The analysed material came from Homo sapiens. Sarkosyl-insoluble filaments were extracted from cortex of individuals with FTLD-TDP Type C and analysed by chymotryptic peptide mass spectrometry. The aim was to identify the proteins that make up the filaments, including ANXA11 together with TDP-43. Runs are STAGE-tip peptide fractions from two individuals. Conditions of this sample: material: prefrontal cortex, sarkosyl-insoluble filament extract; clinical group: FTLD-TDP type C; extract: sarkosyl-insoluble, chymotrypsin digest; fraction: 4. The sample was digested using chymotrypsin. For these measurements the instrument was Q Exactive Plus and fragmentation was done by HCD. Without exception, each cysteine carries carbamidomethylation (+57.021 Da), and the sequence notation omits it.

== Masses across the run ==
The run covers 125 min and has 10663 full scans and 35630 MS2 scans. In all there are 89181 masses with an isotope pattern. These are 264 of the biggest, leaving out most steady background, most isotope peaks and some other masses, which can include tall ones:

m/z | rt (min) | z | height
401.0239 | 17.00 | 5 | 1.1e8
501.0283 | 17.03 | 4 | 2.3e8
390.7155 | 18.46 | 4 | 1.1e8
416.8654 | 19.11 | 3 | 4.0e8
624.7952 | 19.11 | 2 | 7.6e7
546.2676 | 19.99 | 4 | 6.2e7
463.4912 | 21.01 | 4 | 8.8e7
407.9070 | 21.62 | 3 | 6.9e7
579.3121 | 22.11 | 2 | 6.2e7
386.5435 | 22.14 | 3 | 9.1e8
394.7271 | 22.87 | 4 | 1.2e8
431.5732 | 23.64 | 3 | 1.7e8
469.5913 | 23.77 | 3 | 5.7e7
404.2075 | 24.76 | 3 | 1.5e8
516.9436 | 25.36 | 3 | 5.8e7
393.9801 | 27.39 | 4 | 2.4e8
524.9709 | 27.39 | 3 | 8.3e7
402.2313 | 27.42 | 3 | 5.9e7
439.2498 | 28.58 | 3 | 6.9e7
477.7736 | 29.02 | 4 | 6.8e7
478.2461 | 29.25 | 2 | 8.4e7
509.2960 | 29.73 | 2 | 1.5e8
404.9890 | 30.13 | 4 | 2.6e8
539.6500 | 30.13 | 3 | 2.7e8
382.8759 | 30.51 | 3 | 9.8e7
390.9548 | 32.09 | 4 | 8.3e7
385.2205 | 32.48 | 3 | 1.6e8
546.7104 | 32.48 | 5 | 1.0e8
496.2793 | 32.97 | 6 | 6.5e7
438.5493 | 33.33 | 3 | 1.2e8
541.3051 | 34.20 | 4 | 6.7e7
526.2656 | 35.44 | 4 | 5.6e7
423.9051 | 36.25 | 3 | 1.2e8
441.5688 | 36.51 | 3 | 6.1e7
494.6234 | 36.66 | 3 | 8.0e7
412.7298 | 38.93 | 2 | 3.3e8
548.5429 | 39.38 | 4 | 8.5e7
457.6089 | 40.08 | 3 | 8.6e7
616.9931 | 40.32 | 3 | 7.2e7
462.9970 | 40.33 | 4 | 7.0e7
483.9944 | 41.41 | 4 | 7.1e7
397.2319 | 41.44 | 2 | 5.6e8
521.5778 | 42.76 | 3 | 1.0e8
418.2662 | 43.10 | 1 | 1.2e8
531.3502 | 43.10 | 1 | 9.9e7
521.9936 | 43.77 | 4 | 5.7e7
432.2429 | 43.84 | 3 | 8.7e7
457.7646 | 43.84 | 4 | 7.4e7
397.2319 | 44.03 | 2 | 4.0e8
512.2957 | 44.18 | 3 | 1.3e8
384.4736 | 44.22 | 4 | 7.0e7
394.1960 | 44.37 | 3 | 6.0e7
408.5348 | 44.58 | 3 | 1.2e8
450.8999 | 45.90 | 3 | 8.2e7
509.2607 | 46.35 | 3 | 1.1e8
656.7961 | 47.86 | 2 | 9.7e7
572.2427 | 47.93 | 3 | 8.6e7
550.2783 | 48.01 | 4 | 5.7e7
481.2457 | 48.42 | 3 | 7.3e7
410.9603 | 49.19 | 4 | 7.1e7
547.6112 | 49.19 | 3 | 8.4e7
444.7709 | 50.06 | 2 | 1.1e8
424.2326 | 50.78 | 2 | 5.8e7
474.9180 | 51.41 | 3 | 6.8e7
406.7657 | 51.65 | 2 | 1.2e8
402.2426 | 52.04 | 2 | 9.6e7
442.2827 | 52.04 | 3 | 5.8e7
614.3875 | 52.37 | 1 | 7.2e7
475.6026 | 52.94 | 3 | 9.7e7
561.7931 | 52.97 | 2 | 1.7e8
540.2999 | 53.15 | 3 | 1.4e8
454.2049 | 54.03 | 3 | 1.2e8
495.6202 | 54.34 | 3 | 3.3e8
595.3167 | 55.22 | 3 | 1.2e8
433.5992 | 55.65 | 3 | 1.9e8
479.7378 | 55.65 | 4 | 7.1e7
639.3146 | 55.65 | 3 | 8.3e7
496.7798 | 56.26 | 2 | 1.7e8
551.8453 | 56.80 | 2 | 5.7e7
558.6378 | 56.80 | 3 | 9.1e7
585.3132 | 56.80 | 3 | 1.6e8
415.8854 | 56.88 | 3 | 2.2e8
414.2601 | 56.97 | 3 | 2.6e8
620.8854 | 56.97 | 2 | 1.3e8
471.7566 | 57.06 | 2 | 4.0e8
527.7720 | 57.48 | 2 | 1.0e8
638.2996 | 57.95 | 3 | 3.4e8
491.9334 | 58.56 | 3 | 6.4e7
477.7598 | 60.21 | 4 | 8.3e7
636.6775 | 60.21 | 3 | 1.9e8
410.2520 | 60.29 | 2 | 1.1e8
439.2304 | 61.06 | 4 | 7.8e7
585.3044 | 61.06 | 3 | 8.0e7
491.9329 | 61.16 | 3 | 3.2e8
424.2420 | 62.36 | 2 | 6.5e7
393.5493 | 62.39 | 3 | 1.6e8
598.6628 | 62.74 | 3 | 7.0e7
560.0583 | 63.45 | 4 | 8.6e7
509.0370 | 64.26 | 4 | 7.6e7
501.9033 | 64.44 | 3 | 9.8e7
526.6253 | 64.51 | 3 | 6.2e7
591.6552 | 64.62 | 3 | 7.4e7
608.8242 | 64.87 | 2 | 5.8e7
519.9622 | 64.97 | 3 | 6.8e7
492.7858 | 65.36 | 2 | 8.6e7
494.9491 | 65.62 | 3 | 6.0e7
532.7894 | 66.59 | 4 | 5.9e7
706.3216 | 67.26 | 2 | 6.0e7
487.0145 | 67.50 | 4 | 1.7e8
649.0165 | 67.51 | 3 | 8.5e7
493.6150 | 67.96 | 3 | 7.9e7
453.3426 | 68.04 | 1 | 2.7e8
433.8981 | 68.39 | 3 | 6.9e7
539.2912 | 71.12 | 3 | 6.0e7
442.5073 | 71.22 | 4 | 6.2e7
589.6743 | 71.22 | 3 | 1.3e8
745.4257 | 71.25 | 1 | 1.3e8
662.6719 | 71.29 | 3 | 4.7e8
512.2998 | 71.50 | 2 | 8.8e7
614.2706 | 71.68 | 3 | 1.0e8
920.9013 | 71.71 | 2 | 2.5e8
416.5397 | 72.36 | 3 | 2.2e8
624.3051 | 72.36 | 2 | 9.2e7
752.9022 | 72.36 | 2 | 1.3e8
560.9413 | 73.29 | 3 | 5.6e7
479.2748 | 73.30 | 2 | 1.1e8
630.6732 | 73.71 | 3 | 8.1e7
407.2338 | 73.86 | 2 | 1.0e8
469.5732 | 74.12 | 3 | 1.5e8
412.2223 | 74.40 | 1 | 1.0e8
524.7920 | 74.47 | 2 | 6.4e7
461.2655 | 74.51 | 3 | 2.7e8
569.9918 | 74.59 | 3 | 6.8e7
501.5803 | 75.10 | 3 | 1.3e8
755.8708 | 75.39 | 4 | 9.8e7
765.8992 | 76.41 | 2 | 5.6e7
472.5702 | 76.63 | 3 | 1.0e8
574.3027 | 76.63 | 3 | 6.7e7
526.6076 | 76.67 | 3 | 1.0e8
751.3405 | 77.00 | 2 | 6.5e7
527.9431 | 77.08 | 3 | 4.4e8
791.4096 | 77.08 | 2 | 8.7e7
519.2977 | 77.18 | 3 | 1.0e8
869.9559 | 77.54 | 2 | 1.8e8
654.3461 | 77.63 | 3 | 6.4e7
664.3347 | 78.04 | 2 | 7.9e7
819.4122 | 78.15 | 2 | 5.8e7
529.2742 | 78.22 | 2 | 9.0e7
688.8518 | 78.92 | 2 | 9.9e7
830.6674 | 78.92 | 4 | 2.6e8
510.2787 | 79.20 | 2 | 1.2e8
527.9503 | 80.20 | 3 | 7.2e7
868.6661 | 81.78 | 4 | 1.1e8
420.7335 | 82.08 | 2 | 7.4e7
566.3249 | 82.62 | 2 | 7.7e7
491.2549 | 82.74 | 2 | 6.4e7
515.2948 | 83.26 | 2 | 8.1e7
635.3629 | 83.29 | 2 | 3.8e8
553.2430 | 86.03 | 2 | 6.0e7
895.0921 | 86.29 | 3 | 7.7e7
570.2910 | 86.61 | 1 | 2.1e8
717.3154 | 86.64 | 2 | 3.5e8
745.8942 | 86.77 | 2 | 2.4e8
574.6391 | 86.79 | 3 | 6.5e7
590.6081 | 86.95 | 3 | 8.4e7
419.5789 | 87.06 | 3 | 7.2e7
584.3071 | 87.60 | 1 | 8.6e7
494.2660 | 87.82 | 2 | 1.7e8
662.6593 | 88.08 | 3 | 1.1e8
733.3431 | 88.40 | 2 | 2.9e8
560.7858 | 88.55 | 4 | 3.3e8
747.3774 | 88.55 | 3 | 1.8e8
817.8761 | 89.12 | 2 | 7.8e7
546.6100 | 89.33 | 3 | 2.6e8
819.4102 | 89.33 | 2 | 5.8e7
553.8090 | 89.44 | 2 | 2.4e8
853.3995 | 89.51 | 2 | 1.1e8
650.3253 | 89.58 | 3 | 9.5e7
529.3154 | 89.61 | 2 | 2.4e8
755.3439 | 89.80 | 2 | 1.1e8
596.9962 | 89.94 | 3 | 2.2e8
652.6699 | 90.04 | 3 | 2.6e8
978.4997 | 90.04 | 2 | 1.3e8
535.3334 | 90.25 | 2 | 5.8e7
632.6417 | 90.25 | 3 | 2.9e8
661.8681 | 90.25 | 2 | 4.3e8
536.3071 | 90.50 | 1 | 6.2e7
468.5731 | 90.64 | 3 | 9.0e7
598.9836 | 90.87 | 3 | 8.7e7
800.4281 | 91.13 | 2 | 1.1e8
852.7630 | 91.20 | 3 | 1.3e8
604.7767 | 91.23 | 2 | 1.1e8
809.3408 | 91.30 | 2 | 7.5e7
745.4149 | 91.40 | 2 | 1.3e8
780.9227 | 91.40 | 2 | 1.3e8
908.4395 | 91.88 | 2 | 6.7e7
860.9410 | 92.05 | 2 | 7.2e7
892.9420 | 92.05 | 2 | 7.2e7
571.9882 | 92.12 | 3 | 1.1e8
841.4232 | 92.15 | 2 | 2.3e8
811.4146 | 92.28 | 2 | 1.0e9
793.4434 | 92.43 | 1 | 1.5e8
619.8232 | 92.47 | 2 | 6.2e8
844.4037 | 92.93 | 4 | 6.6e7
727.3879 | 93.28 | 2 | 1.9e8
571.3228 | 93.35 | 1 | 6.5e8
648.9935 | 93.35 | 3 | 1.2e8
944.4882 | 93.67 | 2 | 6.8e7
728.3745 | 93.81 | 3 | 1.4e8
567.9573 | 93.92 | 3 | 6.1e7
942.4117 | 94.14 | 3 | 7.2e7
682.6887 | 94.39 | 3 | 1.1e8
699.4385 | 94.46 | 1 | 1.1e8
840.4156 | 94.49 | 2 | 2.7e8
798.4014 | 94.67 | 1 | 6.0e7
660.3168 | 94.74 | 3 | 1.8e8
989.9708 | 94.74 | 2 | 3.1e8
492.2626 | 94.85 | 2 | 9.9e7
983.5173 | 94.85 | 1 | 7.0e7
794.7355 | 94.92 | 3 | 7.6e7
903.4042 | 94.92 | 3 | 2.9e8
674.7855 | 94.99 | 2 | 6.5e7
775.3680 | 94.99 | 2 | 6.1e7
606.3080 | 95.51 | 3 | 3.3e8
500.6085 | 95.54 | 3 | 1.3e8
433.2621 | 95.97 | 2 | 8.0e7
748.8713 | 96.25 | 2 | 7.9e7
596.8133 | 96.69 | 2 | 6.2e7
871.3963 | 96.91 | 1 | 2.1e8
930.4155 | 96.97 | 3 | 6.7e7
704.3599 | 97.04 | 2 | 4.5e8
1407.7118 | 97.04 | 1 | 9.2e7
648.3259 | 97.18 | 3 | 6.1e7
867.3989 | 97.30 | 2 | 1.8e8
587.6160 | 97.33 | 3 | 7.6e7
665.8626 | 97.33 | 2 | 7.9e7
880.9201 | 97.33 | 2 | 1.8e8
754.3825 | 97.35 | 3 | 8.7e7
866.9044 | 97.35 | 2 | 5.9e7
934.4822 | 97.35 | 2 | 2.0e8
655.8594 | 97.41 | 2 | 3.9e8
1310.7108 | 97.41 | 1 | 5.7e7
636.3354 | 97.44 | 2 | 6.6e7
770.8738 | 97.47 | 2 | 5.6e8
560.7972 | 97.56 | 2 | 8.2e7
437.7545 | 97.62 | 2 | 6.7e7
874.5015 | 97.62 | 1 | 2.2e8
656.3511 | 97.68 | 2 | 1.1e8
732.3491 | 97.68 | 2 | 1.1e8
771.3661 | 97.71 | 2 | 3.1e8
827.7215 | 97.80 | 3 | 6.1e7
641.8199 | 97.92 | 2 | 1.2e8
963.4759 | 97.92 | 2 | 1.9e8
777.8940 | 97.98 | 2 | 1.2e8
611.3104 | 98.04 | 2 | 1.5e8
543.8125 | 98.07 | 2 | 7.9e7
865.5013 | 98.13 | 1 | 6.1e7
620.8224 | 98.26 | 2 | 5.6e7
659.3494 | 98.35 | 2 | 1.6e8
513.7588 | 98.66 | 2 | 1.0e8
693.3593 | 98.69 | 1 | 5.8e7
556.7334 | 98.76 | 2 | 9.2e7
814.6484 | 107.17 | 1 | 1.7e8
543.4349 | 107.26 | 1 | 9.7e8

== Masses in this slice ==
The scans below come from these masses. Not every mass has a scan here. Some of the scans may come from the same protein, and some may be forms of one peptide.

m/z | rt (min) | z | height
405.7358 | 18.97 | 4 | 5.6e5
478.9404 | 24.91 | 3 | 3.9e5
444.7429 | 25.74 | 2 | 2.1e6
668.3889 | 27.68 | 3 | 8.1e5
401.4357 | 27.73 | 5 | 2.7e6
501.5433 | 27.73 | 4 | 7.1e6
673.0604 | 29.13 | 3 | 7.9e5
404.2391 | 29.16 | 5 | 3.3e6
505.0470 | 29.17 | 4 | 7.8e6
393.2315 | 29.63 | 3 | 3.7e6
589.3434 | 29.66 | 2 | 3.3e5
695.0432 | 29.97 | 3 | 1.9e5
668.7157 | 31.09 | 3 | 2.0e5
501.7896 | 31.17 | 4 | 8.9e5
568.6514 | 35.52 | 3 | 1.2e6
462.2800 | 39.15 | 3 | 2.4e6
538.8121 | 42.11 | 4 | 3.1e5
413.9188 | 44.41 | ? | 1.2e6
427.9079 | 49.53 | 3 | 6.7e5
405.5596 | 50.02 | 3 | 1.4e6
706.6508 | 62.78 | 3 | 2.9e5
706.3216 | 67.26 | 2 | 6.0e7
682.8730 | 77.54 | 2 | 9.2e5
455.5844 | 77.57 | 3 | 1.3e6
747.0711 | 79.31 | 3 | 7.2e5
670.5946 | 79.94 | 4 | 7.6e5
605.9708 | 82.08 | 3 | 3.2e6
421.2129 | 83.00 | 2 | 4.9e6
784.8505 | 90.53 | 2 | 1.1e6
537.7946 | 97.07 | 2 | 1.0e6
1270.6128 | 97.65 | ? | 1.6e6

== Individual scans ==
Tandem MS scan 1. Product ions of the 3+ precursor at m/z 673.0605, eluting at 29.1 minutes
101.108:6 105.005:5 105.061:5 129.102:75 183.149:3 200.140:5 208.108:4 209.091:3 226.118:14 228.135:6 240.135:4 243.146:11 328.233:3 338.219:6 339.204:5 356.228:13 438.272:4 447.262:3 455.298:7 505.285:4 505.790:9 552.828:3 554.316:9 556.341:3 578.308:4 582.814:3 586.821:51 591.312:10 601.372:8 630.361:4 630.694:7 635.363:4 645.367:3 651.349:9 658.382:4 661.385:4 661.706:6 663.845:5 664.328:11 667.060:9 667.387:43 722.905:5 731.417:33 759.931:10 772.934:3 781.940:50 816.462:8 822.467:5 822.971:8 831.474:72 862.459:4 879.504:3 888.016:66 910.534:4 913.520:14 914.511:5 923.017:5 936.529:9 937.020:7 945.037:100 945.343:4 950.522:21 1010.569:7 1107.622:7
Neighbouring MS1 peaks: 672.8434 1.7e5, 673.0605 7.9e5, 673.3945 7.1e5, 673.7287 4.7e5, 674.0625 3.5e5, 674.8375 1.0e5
Leading candidate: KNIVTPRTPPPSQGKGR[Methyl]GL, leaning; alternatively KNIVTPRTPPPSQGK[Methyl]GRGL, doubtful
These differ only in where the modification sits.
Source protein: Myelin basic protein (MBP, P02686), if the peptide is right
Explained peaks (top candidate):
601.372: y6
816.462: y8
913.520: y9
1010.569: y10
505.790: y10++
1107.622: y11
554.316: y11++
731.417: y14++
781.940: y15++
831.474: y16++
888.016: y17++
945.037: y18++
630.361: y18+++
243.146: b2
356.228: b3
455.298: b4
556.341: b5
910.534: b8
552.828: b10++
722.905: y14-NH3++
772.934: y15-H2O++
822.467: y16-H2O++
879.504: y17-NH3++
936.529: y18-NH3++
226.118: b2-NH3
338.219: b3-H2O
339.204: b3-NH3
438.272: b4-NH3
447.262: b8-NH3++
101.108: a1
328.233: a3
667.060: prec-H2O+++
667.387: prec-NH3+++
200.140: int. NI-CO
228.135: int. NI
630.694: y18+++ iso1
822.971: y16-H2O++ iso1

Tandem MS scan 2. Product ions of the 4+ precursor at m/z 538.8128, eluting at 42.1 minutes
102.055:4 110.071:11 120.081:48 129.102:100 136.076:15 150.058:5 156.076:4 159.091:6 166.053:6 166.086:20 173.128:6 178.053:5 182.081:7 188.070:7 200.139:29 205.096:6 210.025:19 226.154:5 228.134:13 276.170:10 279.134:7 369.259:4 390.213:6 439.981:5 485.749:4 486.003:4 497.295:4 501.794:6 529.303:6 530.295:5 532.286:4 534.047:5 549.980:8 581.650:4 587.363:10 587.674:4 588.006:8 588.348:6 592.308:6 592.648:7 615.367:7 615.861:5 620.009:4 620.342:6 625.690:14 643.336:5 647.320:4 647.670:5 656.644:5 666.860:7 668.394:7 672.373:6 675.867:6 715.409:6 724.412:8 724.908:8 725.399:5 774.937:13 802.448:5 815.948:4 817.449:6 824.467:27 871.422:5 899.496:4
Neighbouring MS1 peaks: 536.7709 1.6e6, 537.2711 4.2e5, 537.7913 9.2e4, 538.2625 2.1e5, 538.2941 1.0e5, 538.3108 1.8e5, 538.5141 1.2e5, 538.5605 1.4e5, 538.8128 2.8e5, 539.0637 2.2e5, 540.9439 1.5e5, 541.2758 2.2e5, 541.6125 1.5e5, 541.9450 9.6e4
Leading candidate: FKNIVTPRTPPPSQGKGRGL as its M+2 isotope, confident
Source protein: Myelin basic protein (MBP, P02686)
Explained peaks:
587.363: y6
715.409: y7
802.448: y8
899.496: y9
724.412: y14++
774.937: y15++
824.467: y16++
549.980: y16+++
587.674: y17+++
625.690: y18+++
668.394: y19+++
276.170: b2
390.213: b3
529.303: b9++
815.948: y16-NH3++
534.047: prec-NH3++++
120.081: immonium F
588.006: y17+++ iso1
724.908: y14++ iso1

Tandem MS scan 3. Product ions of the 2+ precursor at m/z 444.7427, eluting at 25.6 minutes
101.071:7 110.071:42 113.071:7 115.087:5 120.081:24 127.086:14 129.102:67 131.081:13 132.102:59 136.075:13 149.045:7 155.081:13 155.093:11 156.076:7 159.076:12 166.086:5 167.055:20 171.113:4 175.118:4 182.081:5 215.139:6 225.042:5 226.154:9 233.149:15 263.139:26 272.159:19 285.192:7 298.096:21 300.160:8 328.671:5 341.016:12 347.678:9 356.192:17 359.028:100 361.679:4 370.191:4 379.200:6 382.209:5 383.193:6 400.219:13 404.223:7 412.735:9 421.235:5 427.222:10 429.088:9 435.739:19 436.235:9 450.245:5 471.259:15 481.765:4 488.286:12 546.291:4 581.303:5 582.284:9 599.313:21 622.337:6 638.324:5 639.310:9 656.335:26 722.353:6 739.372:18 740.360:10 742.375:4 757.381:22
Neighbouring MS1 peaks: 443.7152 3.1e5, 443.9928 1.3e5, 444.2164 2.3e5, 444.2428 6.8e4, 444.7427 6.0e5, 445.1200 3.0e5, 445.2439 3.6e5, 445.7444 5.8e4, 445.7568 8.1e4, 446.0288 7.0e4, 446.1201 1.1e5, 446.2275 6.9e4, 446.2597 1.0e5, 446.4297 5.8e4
Leading candidate: KGVDAQGTL, confident
Source protein: Myelin basic protein (MBP, P02686)
Explained peaks:
132.102: y1
233.149: y2
285.192: b3
400.219: b4
471.259: b5
599.313: b6
300.160: b6++
656.335: b7
328.671: b7++
757.381: b8
215.139: y2-H2O
272.159: y3-H2O
742.375: y8-H2O
382.209: b4-H2O
383.193: b4-NH3
581.303: b6-H2O
582.284: b6-NH3
638.324: b7-H2O
639.310: b7-NH3
739.372: b8-H2O
740.360: b8-NH3
370.191: b8-H2O++
435.739: prec-H2O++
101.071: immonium Q

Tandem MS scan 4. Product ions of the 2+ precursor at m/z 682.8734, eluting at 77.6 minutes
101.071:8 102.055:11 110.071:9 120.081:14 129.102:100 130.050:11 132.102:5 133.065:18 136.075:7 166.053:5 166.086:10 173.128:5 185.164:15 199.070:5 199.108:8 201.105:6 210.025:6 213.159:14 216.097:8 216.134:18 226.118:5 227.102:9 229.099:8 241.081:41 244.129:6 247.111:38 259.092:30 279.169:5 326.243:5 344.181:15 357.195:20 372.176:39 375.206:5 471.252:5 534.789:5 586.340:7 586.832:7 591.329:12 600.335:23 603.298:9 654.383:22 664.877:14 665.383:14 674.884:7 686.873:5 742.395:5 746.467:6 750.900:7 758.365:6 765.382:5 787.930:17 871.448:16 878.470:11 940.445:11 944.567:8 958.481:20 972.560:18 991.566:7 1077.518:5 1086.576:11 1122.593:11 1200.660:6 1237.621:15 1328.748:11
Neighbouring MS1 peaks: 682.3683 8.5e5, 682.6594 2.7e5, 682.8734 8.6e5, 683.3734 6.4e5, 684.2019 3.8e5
Leading candidate: KGVDAQ[Deamidated]GTLSKIF, fairly confident
Source protein: Myelin basic protein (MBP, P02686)
Explained peaks:
166.086: y1
279.169: y2
471.252: b5
758.365: b8
871.448: b9
958.481: b10
1086.576: b11
600.335: b12++
534.789: b11-H2O++
591.329: b12-H2O++
120.081: immonium F

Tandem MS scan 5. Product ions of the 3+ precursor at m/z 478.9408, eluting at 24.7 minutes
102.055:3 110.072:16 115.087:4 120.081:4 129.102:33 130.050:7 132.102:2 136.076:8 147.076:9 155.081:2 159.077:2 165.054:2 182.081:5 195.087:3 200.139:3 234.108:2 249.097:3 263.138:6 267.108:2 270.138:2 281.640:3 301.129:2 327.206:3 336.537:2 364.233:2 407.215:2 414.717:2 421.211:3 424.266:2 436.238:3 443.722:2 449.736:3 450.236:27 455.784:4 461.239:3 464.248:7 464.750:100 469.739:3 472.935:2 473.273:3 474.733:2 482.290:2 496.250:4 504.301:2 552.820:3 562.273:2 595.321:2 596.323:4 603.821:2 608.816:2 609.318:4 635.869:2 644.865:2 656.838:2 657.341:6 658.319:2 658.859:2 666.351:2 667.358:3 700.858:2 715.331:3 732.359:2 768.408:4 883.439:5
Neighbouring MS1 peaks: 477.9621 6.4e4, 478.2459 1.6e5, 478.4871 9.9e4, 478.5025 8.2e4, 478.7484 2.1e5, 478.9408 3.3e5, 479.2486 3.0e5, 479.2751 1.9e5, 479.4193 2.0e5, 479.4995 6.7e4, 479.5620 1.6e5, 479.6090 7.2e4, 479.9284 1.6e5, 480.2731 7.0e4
Leading candidate: KNIVTPRTPPPSQ, tentative
Source protein: Myelin basic protein (MBP, P02686), if the peptide is right
Explained peaks:
147.076: y1
234.108: y2
436.238: y12+++
327.206: b6++
455.784: b8++
504.301: b9++
552.820: b10++
644.865: b12++
130.050: y1-NH3
635.869: b12-H2O++
472.935: prec-H2O+++
473.273: prec-NH3+++

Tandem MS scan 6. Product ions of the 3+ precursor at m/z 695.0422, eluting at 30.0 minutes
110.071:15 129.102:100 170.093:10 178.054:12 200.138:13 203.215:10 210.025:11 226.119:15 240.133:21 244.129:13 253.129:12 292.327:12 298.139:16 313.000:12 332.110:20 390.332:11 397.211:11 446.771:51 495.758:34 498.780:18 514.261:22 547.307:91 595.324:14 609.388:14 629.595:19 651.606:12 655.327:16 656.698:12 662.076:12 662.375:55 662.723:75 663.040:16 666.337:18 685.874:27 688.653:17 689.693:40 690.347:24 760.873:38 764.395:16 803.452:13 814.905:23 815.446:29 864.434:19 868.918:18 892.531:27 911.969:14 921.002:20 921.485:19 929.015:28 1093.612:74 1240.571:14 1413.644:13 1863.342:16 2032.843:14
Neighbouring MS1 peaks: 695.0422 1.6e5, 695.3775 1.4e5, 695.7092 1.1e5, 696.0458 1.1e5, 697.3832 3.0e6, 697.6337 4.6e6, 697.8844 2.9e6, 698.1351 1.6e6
Leading candidate: KNIVTPRT[Phospho]PPPSQGKGRGL, fairly confident
Source protein: Myelin basic protein (MBP, P02686)
Explained peaks:
498.780: y10++
1093.612: y11
547.307: y11++
764.395: y14++
814.905: y15++
864.434: y16++
921.002: y17++
495.758: b8++
929.015: y18-H3PO4++
226.119: b2-NH3
892.531: b8-H3PO4
446.771: b8-H3PO4++
662.375: prec-H3PO4+++

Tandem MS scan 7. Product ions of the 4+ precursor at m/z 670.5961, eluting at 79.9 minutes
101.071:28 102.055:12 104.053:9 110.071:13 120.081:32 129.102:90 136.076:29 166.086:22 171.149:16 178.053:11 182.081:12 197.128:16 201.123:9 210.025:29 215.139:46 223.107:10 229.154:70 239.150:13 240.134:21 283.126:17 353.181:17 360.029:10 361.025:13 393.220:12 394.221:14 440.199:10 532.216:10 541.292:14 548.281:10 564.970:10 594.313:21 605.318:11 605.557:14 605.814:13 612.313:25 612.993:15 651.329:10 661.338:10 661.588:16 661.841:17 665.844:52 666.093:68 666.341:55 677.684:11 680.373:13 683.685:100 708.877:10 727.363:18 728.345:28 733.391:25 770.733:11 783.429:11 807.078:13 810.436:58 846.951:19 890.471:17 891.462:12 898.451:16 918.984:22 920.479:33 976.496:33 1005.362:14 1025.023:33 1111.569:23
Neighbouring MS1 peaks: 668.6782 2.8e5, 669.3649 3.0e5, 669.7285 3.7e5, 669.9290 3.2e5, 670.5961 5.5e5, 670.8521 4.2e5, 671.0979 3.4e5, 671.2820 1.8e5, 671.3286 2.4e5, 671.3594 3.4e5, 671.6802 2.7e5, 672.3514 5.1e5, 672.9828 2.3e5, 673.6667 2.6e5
Leading candidate: ELQKMPN[Deamidated]GSAGVKVRYLEEERPF as its M+1 isotope, fairly confident
Source protein: Heat shock 70 kDa protein 4L (HSPA4L, O95757)
Explained peaks:
166.086: y1
548.281: y4
733.391: y11++
541.292: y13+++
846.951: y14++
564.970: y14+++
890.471: y15++
918.984: y16++
612.993: y16+++
976.496: y17++
651.329: y17+++
1025.023: y18++
683.685: y18+++
727.363: y19+++
353.181: b3-H2O
612.313: b5-H2O
102.055: a1
215.139: a2
665.844: prec-H2O++++
666.093: prec-NH3++++
101.071: immonium Q
104.053: immonium M
120.081: immonium F
136.076: immonium Y
666.341: prec-NH3++++ iso1

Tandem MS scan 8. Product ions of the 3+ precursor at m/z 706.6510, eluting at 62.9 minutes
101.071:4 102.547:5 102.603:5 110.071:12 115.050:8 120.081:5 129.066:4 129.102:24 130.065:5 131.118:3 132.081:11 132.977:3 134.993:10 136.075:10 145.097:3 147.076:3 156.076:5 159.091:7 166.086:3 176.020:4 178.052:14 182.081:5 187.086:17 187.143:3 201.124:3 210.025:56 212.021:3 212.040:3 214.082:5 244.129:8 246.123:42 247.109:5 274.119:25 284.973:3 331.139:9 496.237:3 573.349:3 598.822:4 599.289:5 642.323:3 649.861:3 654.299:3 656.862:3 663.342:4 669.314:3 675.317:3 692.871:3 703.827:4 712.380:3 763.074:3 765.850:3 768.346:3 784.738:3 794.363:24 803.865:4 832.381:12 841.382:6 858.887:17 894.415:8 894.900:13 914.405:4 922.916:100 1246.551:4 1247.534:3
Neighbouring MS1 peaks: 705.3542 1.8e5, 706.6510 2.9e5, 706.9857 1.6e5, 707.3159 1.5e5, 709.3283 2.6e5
Leading candidate: SWGAEGQRPGFGYGGRASDY, fairly confident
Source protein: Myelin basic protein (MBP, P02686)
Explained peaks:
182.081: y1
1246.551: y12
765.850: y14++
794.363: y15++
858.887: y16++
894.415: y17++
922.916: y18++
274.119: b2
331.139: b3
832.381: b16++
914.405: y18-NH3++
246.123: a2
115.050: int. GG
129.066: int. GA
101.071: immonium Q
120.081: immonium F
136.075: immonium Y
159.091: immonium W

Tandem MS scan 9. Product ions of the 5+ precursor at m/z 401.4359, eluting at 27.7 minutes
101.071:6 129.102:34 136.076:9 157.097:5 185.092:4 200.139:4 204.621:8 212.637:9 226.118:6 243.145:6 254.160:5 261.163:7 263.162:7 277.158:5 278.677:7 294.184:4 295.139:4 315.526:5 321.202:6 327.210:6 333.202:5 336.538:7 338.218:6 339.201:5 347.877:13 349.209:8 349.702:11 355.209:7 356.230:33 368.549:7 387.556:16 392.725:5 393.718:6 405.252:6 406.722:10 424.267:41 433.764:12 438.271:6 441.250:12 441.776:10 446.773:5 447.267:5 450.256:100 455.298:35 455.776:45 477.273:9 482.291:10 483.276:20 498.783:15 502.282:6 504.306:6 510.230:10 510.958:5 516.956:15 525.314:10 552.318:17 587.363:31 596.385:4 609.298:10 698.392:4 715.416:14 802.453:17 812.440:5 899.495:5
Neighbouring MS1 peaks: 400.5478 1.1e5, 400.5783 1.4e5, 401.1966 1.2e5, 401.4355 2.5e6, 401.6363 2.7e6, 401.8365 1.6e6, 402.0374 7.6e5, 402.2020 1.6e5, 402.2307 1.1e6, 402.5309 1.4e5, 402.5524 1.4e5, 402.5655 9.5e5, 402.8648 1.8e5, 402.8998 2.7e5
Leading candidate: KNIVTPRTPPPSQGKGRGL, confident
Source protein: Myelin basic protein (MBP, P02686)
Explained peaks:
587.363: y6
294.184: y6++
715.416: y7
802.453: y8
450.256: y9++
498.783: y10++
483.276: y14+++
516.956: y15+++
243.145: b2
356.230: b3
455.298: b4
278.677: b5++
405.252: b7++
455.776: b8++
504.306: b9++
336.538: b9+++
698.392: y7-NH3
349.702: y7-NH3++
392.725: y8-H2O++
441.250: y9-H2O++
226.118: b2-NH3
338.218: b3-H2O
339.201: b3-NH3
438.271: b4-NH3
446.773: b8-H2O++
447.267: b8-NH3++
157.097: int. PS-CO
185.092: int. PS
254.160: int. PR
355.209: int. TPR
101.071: immonium Q

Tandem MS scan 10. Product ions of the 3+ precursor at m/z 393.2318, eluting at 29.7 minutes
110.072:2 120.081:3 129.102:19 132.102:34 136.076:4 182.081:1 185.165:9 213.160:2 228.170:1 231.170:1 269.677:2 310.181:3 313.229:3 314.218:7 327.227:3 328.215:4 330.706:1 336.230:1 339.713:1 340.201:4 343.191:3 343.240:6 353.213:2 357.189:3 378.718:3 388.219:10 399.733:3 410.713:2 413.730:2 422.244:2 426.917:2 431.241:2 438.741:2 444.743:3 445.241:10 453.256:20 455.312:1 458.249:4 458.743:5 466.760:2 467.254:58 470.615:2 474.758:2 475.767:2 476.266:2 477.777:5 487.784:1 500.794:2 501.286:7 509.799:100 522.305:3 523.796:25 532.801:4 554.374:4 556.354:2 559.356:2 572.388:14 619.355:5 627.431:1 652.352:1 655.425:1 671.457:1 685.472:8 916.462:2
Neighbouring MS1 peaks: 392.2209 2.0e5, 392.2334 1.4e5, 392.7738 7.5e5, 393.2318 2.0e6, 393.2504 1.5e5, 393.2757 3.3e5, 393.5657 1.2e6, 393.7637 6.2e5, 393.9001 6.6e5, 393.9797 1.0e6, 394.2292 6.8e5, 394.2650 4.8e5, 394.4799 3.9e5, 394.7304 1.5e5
Leading candidate: LPRHRDTGIL, fairly confident
Source protein: Myelin basic protein (MBP, P02686)
Explained peaks:
132.102: y1
532.801: y9++
330.706: b5++
388.219: b6++
438.741: b7++
467.254: b8++
523.796: b9++
475.767: y8-NH3++
458.249: b8-H2O++
458.743: b8-NH3++
110.072: immonium H
476.266: y8-NH3++ iso1

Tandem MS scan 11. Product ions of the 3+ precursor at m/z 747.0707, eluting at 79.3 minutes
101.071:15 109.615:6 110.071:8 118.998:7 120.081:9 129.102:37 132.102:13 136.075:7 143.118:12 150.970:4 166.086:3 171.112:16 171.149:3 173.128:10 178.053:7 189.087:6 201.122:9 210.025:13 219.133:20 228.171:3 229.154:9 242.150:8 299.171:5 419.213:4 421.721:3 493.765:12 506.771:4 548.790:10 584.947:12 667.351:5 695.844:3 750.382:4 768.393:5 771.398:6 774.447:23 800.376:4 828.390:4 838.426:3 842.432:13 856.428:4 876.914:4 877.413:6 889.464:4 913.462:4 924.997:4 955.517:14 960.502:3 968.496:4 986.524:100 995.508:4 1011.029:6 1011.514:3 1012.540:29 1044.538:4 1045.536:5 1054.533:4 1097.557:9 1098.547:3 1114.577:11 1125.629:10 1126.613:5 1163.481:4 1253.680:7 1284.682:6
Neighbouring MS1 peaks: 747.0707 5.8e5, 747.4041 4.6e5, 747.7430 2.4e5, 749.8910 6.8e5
Leading candidate: VKVNSAGDAIGLQPDARGVATSL, confident
Source protein: Rap guanine nucleotide exchange factor 3 (RAPGEF3, O95398)
Explained peaks:
132.102: y1
219.133: y2
774.447: y8
889.464: y9
986.524: y10
493.765: y10++
1114.577: y11
1284.682: y13
228.171: b2
771.398: b8
842.432: b9
421.721: b9++
955.517: b10
1012.540: b11
506.771: b11++
1125.629: b12
1253.680: b13
924.997: b19++
1011.029: b21++
201.122: y2-H2O
1097.557: y11-NH3
548.790: y11-H2O++
995.508: b11-NH3
667.351: b14-NH3++
143.118: int. IG-CO
171.112: int. IG
189.087: int. TS
242.150: int. LQ
299.171: int. GLQ
101.071: immonium Q

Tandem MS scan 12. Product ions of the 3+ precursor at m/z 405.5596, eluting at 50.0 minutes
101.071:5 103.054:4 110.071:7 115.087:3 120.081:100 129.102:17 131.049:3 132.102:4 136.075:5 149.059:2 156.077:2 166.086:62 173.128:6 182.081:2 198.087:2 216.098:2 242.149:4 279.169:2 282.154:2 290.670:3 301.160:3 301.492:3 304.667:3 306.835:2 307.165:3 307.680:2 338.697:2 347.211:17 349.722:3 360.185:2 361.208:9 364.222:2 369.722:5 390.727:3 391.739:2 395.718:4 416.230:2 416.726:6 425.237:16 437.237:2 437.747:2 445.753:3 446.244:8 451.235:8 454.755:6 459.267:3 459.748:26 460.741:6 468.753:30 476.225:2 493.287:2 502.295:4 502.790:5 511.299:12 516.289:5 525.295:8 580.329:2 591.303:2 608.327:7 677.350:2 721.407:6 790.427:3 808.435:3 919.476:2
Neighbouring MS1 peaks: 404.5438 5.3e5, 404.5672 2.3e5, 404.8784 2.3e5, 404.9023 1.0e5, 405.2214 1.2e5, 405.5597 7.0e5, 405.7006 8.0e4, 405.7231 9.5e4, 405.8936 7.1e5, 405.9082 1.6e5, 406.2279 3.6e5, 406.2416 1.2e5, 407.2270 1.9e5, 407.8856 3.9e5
Leading candidate: KDRAHIQSLF, confident
Source protein: Menin (MEN1, O00255)
Explained peaks:
166.086: y1
279.169: y2
608.327: b5
304.667: b5++
721.407: b6
361.208: b6++
425.237: b7++
468.753: b8++
525.295: b9++
591.303: b5-NH3
416.230: b7-H2O++
416.726: b7-NH3++
919.476: b8-NH3
459.748: b8-H2O++
516.289: b9-H2O++
580.329: a5
198.087: int. QS-H2O
216.098: int. QS
242.149: int. IQ
101.071: immonium Q
110.071: immonium H
120.081: immonium F

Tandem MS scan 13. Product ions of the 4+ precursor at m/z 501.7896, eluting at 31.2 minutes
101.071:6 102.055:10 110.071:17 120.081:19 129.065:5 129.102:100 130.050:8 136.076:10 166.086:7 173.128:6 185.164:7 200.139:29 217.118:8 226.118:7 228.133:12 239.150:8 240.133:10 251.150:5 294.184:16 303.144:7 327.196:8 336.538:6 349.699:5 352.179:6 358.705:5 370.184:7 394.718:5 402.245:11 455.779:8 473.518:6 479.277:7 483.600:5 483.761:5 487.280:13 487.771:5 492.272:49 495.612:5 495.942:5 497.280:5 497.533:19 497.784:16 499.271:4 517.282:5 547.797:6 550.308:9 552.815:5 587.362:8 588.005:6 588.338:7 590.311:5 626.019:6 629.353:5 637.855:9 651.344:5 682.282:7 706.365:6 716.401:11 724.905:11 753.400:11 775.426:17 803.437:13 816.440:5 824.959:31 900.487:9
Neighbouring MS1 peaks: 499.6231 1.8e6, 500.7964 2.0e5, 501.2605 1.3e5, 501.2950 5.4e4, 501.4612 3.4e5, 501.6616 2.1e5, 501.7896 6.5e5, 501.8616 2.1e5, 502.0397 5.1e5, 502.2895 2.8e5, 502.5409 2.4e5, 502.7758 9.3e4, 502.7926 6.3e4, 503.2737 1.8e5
Relative to scan 9, the neutral mass is about 0.99 Da heavier. The peaks in common include that scan's b8++, b9+++, y6 and y6++. Moved by the same mass, divided by the ion's charge: that scan's y7 to 716.401, y8 to 803.437, y10++ to 499.271, y14+++ to 483.600, y15+++ to 517.282.
Leading candidate: KNIVTPRTPPPSQ[Deamidated]GKGRGL, confident
Source protein: Myelin basic protein (MBP, P02686)
Explained peaks:
402.245: y4
587.362: y6
294.184: y6++
716.401: y7
358.705: y7++
803.437: y8
900.487: y9
499.271: y10++
547.797: y11++
724.905: y14++
483.600: y14+++
775.426: y15++
517.282: y15+++
824.959: y16++
550.308: y16+++
588.005: y17+++
626.019: y18+++
327.196: b6++
455.779: b8++
336.538: b9+++
492.272: b14+++
816.440: y16-NH3++
226.118: b2-NH3
497.280: prec-H2O++++
497.533: prec-NH3++++
200.139: int. NI-CO
228.133: int. NI
497.784: prec-NH3++++ iso1
588.338: y17+++ iso1

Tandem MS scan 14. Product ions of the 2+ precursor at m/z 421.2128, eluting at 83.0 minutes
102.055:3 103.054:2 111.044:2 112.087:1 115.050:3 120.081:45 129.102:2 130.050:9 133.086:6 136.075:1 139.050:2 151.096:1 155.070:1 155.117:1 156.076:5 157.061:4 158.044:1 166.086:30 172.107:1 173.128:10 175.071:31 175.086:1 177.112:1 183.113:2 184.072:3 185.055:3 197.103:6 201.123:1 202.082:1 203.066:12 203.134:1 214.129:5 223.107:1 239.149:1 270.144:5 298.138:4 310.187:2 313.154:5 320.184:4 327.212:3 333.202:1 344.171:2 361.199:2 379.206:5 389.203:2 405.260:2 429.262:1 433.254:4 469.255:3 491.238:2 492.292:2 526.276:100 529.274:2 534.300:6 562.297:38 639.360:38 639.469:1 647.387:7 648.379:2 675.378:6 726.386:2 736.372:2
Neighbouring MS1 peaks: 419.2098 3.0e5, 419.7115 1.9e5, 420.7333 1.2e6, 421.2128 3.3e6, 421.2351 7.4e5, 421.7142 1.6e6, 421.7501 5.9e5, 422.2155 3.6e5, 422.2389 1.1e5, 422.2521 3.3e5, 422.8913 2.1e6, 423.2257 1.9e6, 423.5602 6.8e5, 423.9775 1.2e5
Leading candidate: DSIGRFF, confident
Source protein: Myelin basic protein (MBP, P02686)
Explained peaks:
166.086: y1
313.154: y2
469.255: y3
526.276: y4
639.360: y5
320.184: y5++
726.386: y6
203.066: b2
529.274: b5
185.055: b2-H2O
298.138: b3-H2O
175.071: a2
173.128: int. SI-CO
183.113: int. SI-H2O
201.123: int. SI
214.129: int. GR
327.212: int. IGR
361.199: int. GRF
112.087: immonium R-NH3
120.081: immonium F

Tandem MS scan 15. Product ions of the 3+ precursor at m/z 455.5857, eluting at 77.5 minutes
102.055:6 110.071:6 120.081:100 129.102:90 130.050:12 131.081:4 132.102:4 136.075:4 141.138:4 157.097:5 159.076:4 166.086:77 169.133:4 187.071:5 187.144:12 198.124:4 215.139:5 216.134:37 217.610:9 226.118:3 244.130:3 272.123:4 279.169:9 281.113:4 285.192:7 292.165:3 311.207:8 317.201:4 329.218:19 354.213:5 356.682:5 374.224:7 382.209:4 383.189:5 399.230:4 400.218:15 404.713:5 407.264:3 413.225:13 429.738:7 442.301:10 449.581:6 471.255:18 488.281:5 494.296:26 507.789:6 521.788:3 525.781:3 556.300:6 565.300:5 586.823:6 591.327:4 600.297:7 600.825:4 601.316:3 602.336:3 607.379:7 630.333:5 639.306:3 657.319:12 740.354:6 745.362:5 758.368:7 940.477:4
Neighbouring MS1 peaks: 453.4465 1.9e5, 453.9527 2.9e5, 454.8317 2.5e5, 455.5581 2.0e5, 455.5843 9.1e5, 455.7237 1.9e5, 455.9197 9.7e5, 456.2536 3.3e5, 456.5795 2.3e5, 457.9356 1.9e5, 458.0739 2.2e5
The same neutral mass as scan 4, at another charge and at about the same time. Shared peaks include that scan's b5, b8, y1 and y2.
Leading candidate: KGVDAQ[Deamidated]GTLSKIF, confident
Source protein: Myelin basic protein (MBP, P02686)
Explained peaks:
166.086: y1
279.169: y2
407.264: y3
494.296: y4
607.379: y5
285.192: b3
400.218: b4
471.255: b5
600.297: b6
657.319: b7
758.368: b8
374.224: y7-H2O++
382.209: b4-H2O
383.189: b4-NH3
639.306: b7-H2O
740.354: b8-H2O
940.477: b10-H2O
591.327: b12-H2O++
449.581: prec-H2O+++
129.102: int. GV-CO
131.081: int. GT-CO
157.097: int. GV
159.076: int. GT
187.071: int. DA
187.144: int. TL-CO
198.124: int. SK-H2O
215.139: int. TL
216.134: int. SK
272.123: int. GVD
311.207: int. LSK-H2O
329.218: int. LSK
442.301: int. LSKI
120.081: immonium F

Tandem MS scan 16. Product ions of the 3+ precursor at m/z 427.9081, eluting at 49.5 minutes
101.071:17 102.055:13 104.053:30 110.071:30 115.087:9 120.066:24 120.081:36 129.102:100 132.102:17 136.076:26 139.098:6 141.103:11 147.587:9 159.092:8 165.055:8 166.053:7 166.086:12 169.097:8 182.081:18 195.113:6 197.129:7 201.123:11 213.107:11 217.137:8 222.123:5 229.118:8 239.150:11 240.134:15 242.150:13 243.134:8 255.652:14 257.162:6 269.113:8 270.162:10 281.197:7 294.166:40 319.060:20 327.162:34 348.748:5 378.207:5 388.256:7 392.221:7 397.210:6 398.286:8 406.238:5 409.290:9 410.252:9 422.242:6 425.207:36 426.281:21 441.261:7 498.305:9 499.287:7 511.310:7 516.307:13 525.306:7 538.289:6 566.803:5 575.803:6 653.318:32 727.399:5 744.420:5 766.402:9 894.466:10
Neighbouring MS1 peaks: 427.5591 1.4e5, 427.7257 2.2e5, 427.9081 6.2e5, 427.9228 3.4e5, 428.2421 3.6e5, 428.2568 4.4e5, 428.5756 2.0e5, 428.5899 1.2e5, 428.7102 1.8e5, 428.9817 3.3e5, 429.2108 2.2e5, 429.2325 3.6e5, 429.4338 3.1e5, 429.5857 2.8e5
Leading candidate: RHMLDLQKQL, confident
Source protein: Endophilin-B2 (SH3GLB2, Q9NR46)
Explained peaks:
132.102: y1
388.256: y3
516.307: y4
744.420: y6
294.166: b2
147.587: b2++
425.207: b3
213.107: b3++
538.289: b4
653.318: b5
327.162: b5++
766.402: b6
894.466: b7
575.803: b9++
242.150: y2-H2O
243.134: y2-NH3
498.305: y4-H2O
499.287: y4-NH3
727.399: y6-NH3
566.803: b9-H2O++
397.210: a3
101.071: immonium Q
104.053: immonium M
110.071: immonium H

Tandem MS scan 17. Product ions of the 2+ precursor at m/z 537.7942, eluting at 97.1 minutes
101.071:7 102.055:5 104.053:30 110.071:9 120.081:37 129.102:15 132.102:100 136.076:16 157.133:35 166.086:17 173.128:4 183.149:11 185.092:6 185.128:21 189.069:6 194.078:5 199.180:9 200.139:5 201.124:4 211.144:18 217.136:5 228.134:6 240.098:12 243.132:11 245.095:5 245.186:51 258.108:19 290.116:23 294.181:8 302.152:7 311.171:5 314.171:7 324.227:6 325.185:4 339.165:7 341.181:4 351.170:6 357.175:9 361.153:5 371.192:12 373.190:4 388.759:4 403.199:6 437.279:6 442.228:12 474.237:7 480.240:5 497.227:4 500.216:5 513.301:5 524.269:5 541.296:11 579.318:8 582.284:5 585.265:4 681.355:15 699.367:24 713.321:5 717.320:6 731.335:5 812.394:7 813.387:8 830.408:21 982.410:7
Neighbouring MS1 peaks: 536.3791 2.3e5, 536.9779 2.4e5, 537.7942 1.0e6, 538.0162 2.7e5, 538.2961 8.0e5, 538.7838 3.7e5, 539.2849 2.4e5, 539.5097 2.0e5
Leading candidate: AIEQVTGMLL, confident
Source protein: Heat shock 70 kDa protein 4L (HSPA4L, O95757)
Explained peaks:
132.102: y1
245.186: y2
185.128: b2
314.171: b3
442.228: b4
541.296: b5
699.367: b7
830.408: b8
524.269: b5-NH3
681.355: b7-H2O
812.394: b8-H2O
813.387: b8-NH3
157.133: a2
513.301: a5
173.128: int. VT-CO
189.069: int. GM
200.139: int. QV-CO
201.124: int. VT
228.134: int. QV
240.098: int. EQ-H2O
243.132: int. IE
258.108: int. EQ
290.116: int. TGM
302.152: int. GML
339.165: int. EQV-H2O
357.175: int. EQV
371.192: int. IEQ
403.199: int. TGML
101.071: immonium Q
102.055: immonium E
104.053: immonium M

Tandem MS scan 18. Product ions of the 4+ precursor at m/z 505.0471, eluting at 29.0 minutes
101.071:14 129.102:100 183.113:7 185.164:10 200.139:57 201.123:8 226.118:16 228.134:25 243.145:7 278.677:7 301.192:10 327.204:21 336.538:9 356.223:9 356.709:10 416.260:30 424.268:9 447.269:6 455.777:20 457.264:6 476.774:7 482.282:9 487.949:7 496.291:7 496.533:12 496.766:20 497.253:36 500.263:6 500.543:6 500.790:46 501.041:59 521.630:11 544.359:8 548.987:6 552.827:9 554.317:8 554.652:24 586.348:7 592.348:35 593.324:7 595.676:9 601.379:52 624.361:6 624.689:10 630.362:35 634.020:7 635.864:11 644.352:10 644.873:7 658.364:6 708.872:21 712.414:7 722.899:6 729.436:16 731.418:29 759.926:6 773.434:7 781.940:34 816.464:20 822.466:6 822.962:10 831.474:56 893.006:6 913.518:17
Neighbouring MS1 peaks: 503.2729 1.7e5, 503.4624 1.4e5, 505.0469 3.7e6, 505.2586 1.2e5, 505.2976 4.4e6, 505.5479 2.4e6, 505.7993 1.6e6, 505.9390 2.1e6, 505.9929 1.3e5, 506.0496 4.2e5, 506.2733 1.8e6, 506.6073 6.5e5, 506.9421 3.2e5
Compared with scan 9, this peptide measures about 14.02 Da heavier. Shared peaks include that scan's b2, b5++, b8++ and b9+++. Moved by the same mass, divided by the ion's charge: that scan's y6 to 601.379, y6++ to 301.192, y7 to 729.436, y8 to 816.464, y9++ to 457.264.
Leading candidate: KNIVTPRTPPPSQGKGR[Methyl]GL, fairly confident
Source protein: Myelin basic protein (MBP, P02686)
Explained peaks:
416.260: y4
544.359: y5
601.379: y6
301.192: y6++
729.436: y7
816.464: y8
913.518: y9
457.264: y9++
554.317: y11++
731.418: y14++
487.949: y14+++
781.940: y15++
521.630: y15+++
831.474: y16++
554.652: y16+++
592.348: y17+++
630.362: y18+++
243.145: b2
278.677: b5++
327.204: b6++
455.777: b8++
336.538: b9+++
552.827: b10++
644.873: b12++
712.414: y7-NH3
356.709: y7-NH3++
722.899: y14-NH3++
773.434: y15-NH3++
822.466: y16-H2O++
822.962: y16-NH3++
226.118: b2-NH3
447.269: b8-NH3++
635.864: b12-H2O++
500.543: prec-H2O++++
500.790: prec-NH3++++
183.113: int. VT-H2O
200.139: int. NI-CO
201.123: int. VT
228.134: int. NI
101.071: immonium Q
501.041: prec-NH3++++ iso1

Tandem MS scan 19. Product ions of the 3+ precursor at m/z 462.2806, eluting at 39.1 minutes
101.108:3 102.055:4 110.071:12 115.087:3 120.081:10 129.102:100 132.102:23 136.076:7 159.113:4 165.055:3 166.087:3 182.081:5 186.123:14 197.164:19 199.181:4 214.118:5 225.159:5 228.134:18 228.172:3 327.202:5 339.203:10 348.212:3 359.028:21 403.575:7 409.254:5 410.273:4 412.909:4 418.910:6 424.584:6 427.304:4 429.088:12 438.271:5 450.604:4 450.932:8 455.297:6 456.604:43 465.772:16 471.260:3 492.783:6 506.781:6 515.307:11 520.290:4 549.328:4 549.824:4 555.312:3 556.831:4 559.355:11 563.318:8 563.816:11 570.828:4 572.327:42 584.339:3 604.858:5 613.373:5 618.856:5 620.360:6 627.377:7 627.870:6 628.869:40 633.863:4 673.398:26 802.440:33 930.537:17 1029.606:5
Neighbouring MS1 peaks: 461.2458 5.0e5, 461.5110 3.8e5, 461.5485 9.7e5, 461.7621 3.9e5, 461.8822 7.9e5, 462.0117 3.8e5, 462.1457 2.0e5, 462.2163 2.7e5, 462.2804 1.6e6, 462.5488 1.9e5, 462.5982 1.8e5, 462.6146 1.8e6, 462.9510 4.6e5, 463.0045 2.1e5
Leading candidate: KINVKENSRALL, confident
Source protein: Heat shock 70 kDa protein 4L (HSPA4L, O95757)
Explained peaks:
132.102: y1
559.355: y5
673.398: y6
802.440: y7
930.537: y8
465.772: y8++
1029.606: y9
515.307: y9++
572.327: y10++
628.869: y11++
455.297: b4
570.828: b10++
563.318: y10-H2O++
563.816: y10-NH3++
620.360: y11-NH3++
225.159: b2-NH3
339.203: b3-NH3
438.271: b4-NH3
618.856: b11-NH3++
101.108: a1
427.304: a4
456.604: prec-NH3+++
186.123: int. NV-CO
214.118: int. NV
228.134: int. IN
228.172: int. VK
327.202: int. INV
102.055: immonium E

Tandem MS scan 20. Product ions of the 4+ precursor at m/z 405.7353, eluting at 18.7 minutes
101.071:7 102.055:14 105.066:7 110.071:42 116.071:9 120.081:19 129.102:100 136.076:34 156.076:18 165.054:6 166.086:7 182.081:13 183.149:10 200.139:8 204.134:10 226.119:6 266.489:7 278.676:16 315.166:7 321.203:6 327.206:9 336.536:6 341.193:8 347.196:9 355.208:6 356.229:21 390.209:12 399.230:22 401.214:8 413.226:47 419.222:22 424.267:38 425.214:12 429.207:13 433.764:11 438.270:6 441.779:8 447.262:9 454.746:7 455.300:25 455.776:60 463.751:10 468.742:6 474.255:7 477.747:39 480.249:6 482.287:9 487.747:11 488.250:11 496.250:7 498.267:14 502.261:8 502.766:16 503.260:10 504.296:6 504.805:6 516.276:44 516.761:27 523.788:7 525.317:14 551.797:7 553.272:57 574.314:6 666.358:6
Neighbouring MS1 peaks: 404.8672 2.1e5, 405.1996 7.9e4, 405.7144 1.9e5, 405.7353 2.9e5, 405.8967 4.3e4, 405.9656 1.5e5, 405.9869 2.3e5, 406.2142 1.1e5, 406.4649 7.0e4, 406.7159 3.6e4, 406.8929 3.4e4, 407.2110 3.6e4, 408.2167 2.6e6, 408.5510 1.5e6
Compared with scan 9, the neutral mass is about 383.23 Da lighter. Recurring here: scan 9's b3, b4, b5++, b8++, b9++ and b9+++. Moved by the same mass: that scan's y6 to 204.134 (y2 here), y8 to 419.222 (y4 here).
Leading candidate: KNIVTPRTPPPSQGK, confident
Source protein: Myelin basic protein (MBP, P02686)
Explained peaks:
204.134: y2
419.222: y4
516.276: y5
356.229: b3
455.300: b4
278.676: b5++
327.206: b6++
455.776: b8++
504.296: b9++
336.536: b9+++
129.102: y1-H2O
315.166: y3-NH3
401.214: y4-H2O
498.267: y5-H2O
523.788: y10-H2O++
574.314: y11-H2O++
226.119: b2-NH3
438.270: b4-NH3
447.262: b8-NH3++
355.208: int. TPR
101.071: immonium Q

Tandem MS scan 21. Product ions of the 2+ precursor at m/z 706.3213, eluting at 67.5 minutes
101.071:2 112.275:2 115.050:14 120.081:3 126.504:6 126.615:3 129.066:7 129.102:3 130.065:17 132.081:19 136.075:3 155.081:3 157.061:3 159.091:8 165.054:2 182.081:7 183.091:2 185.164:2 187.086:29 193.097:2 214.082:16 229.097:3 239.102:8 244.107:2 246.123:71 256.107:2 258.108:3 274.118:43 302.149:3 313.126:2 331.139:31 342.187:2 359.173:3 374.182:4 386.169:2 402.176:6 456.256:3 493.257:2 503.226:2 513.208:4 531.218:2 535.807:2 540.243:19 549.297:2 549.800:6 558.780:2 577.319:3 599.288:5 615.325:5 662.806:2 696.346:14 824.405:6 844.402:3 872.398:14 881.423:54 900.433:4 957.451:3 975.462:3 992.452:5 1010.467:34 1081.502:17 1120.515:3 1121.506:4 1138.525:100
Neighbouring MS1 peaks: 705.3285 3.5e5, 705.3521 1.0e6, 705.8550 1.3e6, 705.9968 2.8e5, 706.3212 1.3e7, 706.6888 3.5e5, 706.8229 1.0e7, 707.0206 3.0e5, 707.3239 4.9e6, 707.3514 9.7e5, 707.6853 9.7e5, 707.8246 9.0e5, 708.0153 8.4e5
Relative to scan 8, the neutral mass is about 706.30 Da lighter. Shared peaks include that scan's b2, b3 and y1. Moved by the same mass: scan 8's y12 to 540.243 (y5 here).
Leading candidate: SWGAEGQRPGFGY, confident
Source protein: Myelin basic protein (MBP, P02686)
Explained peaks:
182.081: y1
239.102: y2
386.169: y3
540.243: y5
696.346: y6
824.405: y7
881.423: y8
1010.467: y9
1081.502: y10
1138.525: y11
662.806: y12++
274.118: b2
331.139: b3
402.176: b4
531.218: b5
872.398: b8
992.452: y9-H2O
1120.515: y11-H2O
1121.506: y11-NH3
256.107: b2-H2O
313.126: b3-H2O
513.208: b5-H2O
246.123: a2
374.182: a4
503.226: a5
844.402: a8
129.066: int. GA
155.081: int. PG
244.107: int. WG
258.108: int. GAE
302.149: int. PGF
342.187: int. GQR
359.173: int. PGFG
101.071: immonium Q
120.081: immonium F
136.075: immonium Y
159.091: immonium W

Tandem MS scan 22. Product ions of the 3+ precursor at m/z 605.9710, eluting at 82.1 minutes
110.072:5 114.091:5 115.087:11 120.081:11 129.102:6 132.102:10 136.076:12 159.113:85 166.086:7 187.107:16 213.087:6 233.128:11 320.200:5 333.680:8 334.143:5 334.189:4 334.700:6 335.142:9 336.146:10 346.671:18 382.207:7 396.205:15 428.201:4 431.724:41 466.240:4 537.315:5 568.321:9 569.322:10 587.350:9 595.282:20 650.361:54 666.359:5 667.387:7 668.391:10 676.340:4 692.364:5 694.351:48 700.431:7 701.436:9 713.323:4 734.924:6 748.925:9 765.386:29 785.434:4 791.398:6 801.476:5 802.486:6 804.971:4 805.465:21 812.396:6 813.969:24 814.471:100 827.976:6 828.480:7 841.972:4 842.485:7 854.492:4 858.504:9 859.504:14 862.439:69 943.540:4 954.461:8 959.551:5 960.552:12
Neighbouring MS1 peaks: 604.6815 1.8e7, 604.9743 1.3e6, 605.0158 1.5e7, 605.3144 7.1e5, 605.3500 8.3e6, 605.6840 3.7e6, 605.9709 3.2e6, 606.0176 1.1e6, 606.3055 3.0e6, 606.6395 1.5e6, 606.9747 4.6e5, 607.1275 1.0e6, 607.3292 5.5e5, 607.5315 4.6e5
Leading candidate: TNLHEVPYPDARIGSF, confident
Source protein: Heat shock 70 kDa protein 4L (HSPA4L, O95757)
Explained peaks:
166.086: y1
650.361: y6
765.386: y7
862.439: y8
431.724: y8++
466.240: b4
595.282: b5
694.351: b6
791.398: b7
396.205: b7++
954.461: b8
676.340: b6-H2O
666.359: a6
110.072: immonium H
120.081: immonium F
136.076: immonium Y
Further peaks fit a co-eluting peptide: SVPGRGTVVTGTLERGIL/3 at m/z 604.68, with y1 132.102, b2 187.107, y5 587.350, y6 700.431, y7 801.476, y8 858.504, y9 959.551

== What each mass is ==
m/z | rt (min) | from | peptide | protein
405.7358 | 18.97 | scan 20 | KNIVTPRTPPPSQGK | MBP
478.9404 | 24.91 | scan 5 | KNIVTPRTPPPSQ (uncertain) | MBP, if the peptide is right
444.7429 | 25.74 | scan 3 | KGVDAQGTL | MBP
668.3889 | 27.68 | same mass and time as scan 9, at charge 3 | KNIVTPRTPPPSQGKGRGL | MBP
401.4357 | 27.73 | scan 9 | KNIVTPRTPPPSQGKGRGL | MBP
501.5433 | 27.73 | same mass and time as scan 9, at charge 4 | KNIVTPRTPPPSQGKGRGL | MBP
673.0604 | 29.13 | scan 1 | KNIVTPRTPPPSQGKGR[Methyl]GL (uncertain) | MBP, if the peptide is right
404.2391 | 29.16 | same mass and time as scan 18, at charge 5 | KNIVTPRTPPPSQGKGR[Methyl]GL | MBP
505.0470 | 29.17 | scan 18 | KNIVTPRTPPPSQGKGR[Methyl]GL | MBP
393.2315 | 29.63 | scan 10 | LPRHRDTGIL | MBP
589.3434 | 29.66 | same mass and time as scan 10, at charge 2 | LPRHRDTGIL | MBP
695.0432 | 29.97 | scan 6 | KNIVTPRT[Phospho]PPPSQGKGRGL | MBP
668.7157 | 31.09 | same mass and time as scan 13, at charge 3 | KNIVTPRTPPPSQ[Deamidated]GKGRGL | MBP
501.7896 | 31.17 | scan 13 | KNIVTPRTPPPSQ[Deamidated]GKGRGL | MBP
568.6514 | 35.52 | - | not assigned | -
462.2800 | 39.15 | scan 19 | KINVKENSRALL | HSPA4L
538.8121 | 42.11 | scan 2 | FKNIVTPRTPPPSQGKGRGL as its M+2 isotope | MBP
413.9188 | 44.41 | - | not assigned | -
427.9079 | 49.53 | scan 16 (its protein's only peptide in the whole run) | RHMLDLQKQL | SH3GLB2 (rests on one peptide)
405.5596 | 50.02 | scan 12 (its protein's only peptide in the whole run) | KDRAHIQSLF | MEN1 (rests on one peptide)
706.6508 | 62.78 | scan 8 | SWGAEGQRPGFGYGGRASDY | MBP
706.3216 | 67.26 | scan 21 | SWGAEGQRPGFGY | MBP
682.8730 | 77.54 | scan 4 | KGVDAQ[Deamidated]GTLSKIF | MBP
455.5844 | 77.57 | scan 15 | KGVDAQ[Deamidated]GTLSKIF | MBP
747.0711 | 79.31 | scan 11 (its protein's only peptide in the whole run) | VKVNSAGDAIGLQPDARGVATSL | RAPGEF3 (rests on one peptide)
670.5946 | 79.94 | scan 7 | ELQKMPN[Deamidated]GSAGVKVRYLEEERPF as its M+1 isotope | HSPA4L
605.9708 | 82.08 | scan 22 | TNLHEVPYPDARIGSF | HSPA4L
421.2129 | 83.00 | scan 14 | DSIGRFF | MBP
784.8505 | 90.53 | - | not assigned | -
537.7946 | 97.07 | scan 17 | AIEQVTGMLL | HSPA4L
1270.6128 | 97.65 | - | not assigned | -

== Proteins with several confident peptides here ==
- Scans 2, 3, 4, 6, 8, 9, 10, 13, 14, 15, 18, 20 and 21: 9 peptides of Myelin basic protein (MBP, P02686). These scans cover residues 163-179, 224-243, 249-268 and 276-288 of its 304 residues. Scans 1 and 5 may belong here too.
- Scans 7, 17, 19 and 22: 4 peptides of Heat shock 70 kDa protein 4L (HSPA4L, O95757). These scans cover residues 90-122, 253-264 and 447-462 of its 839 residues.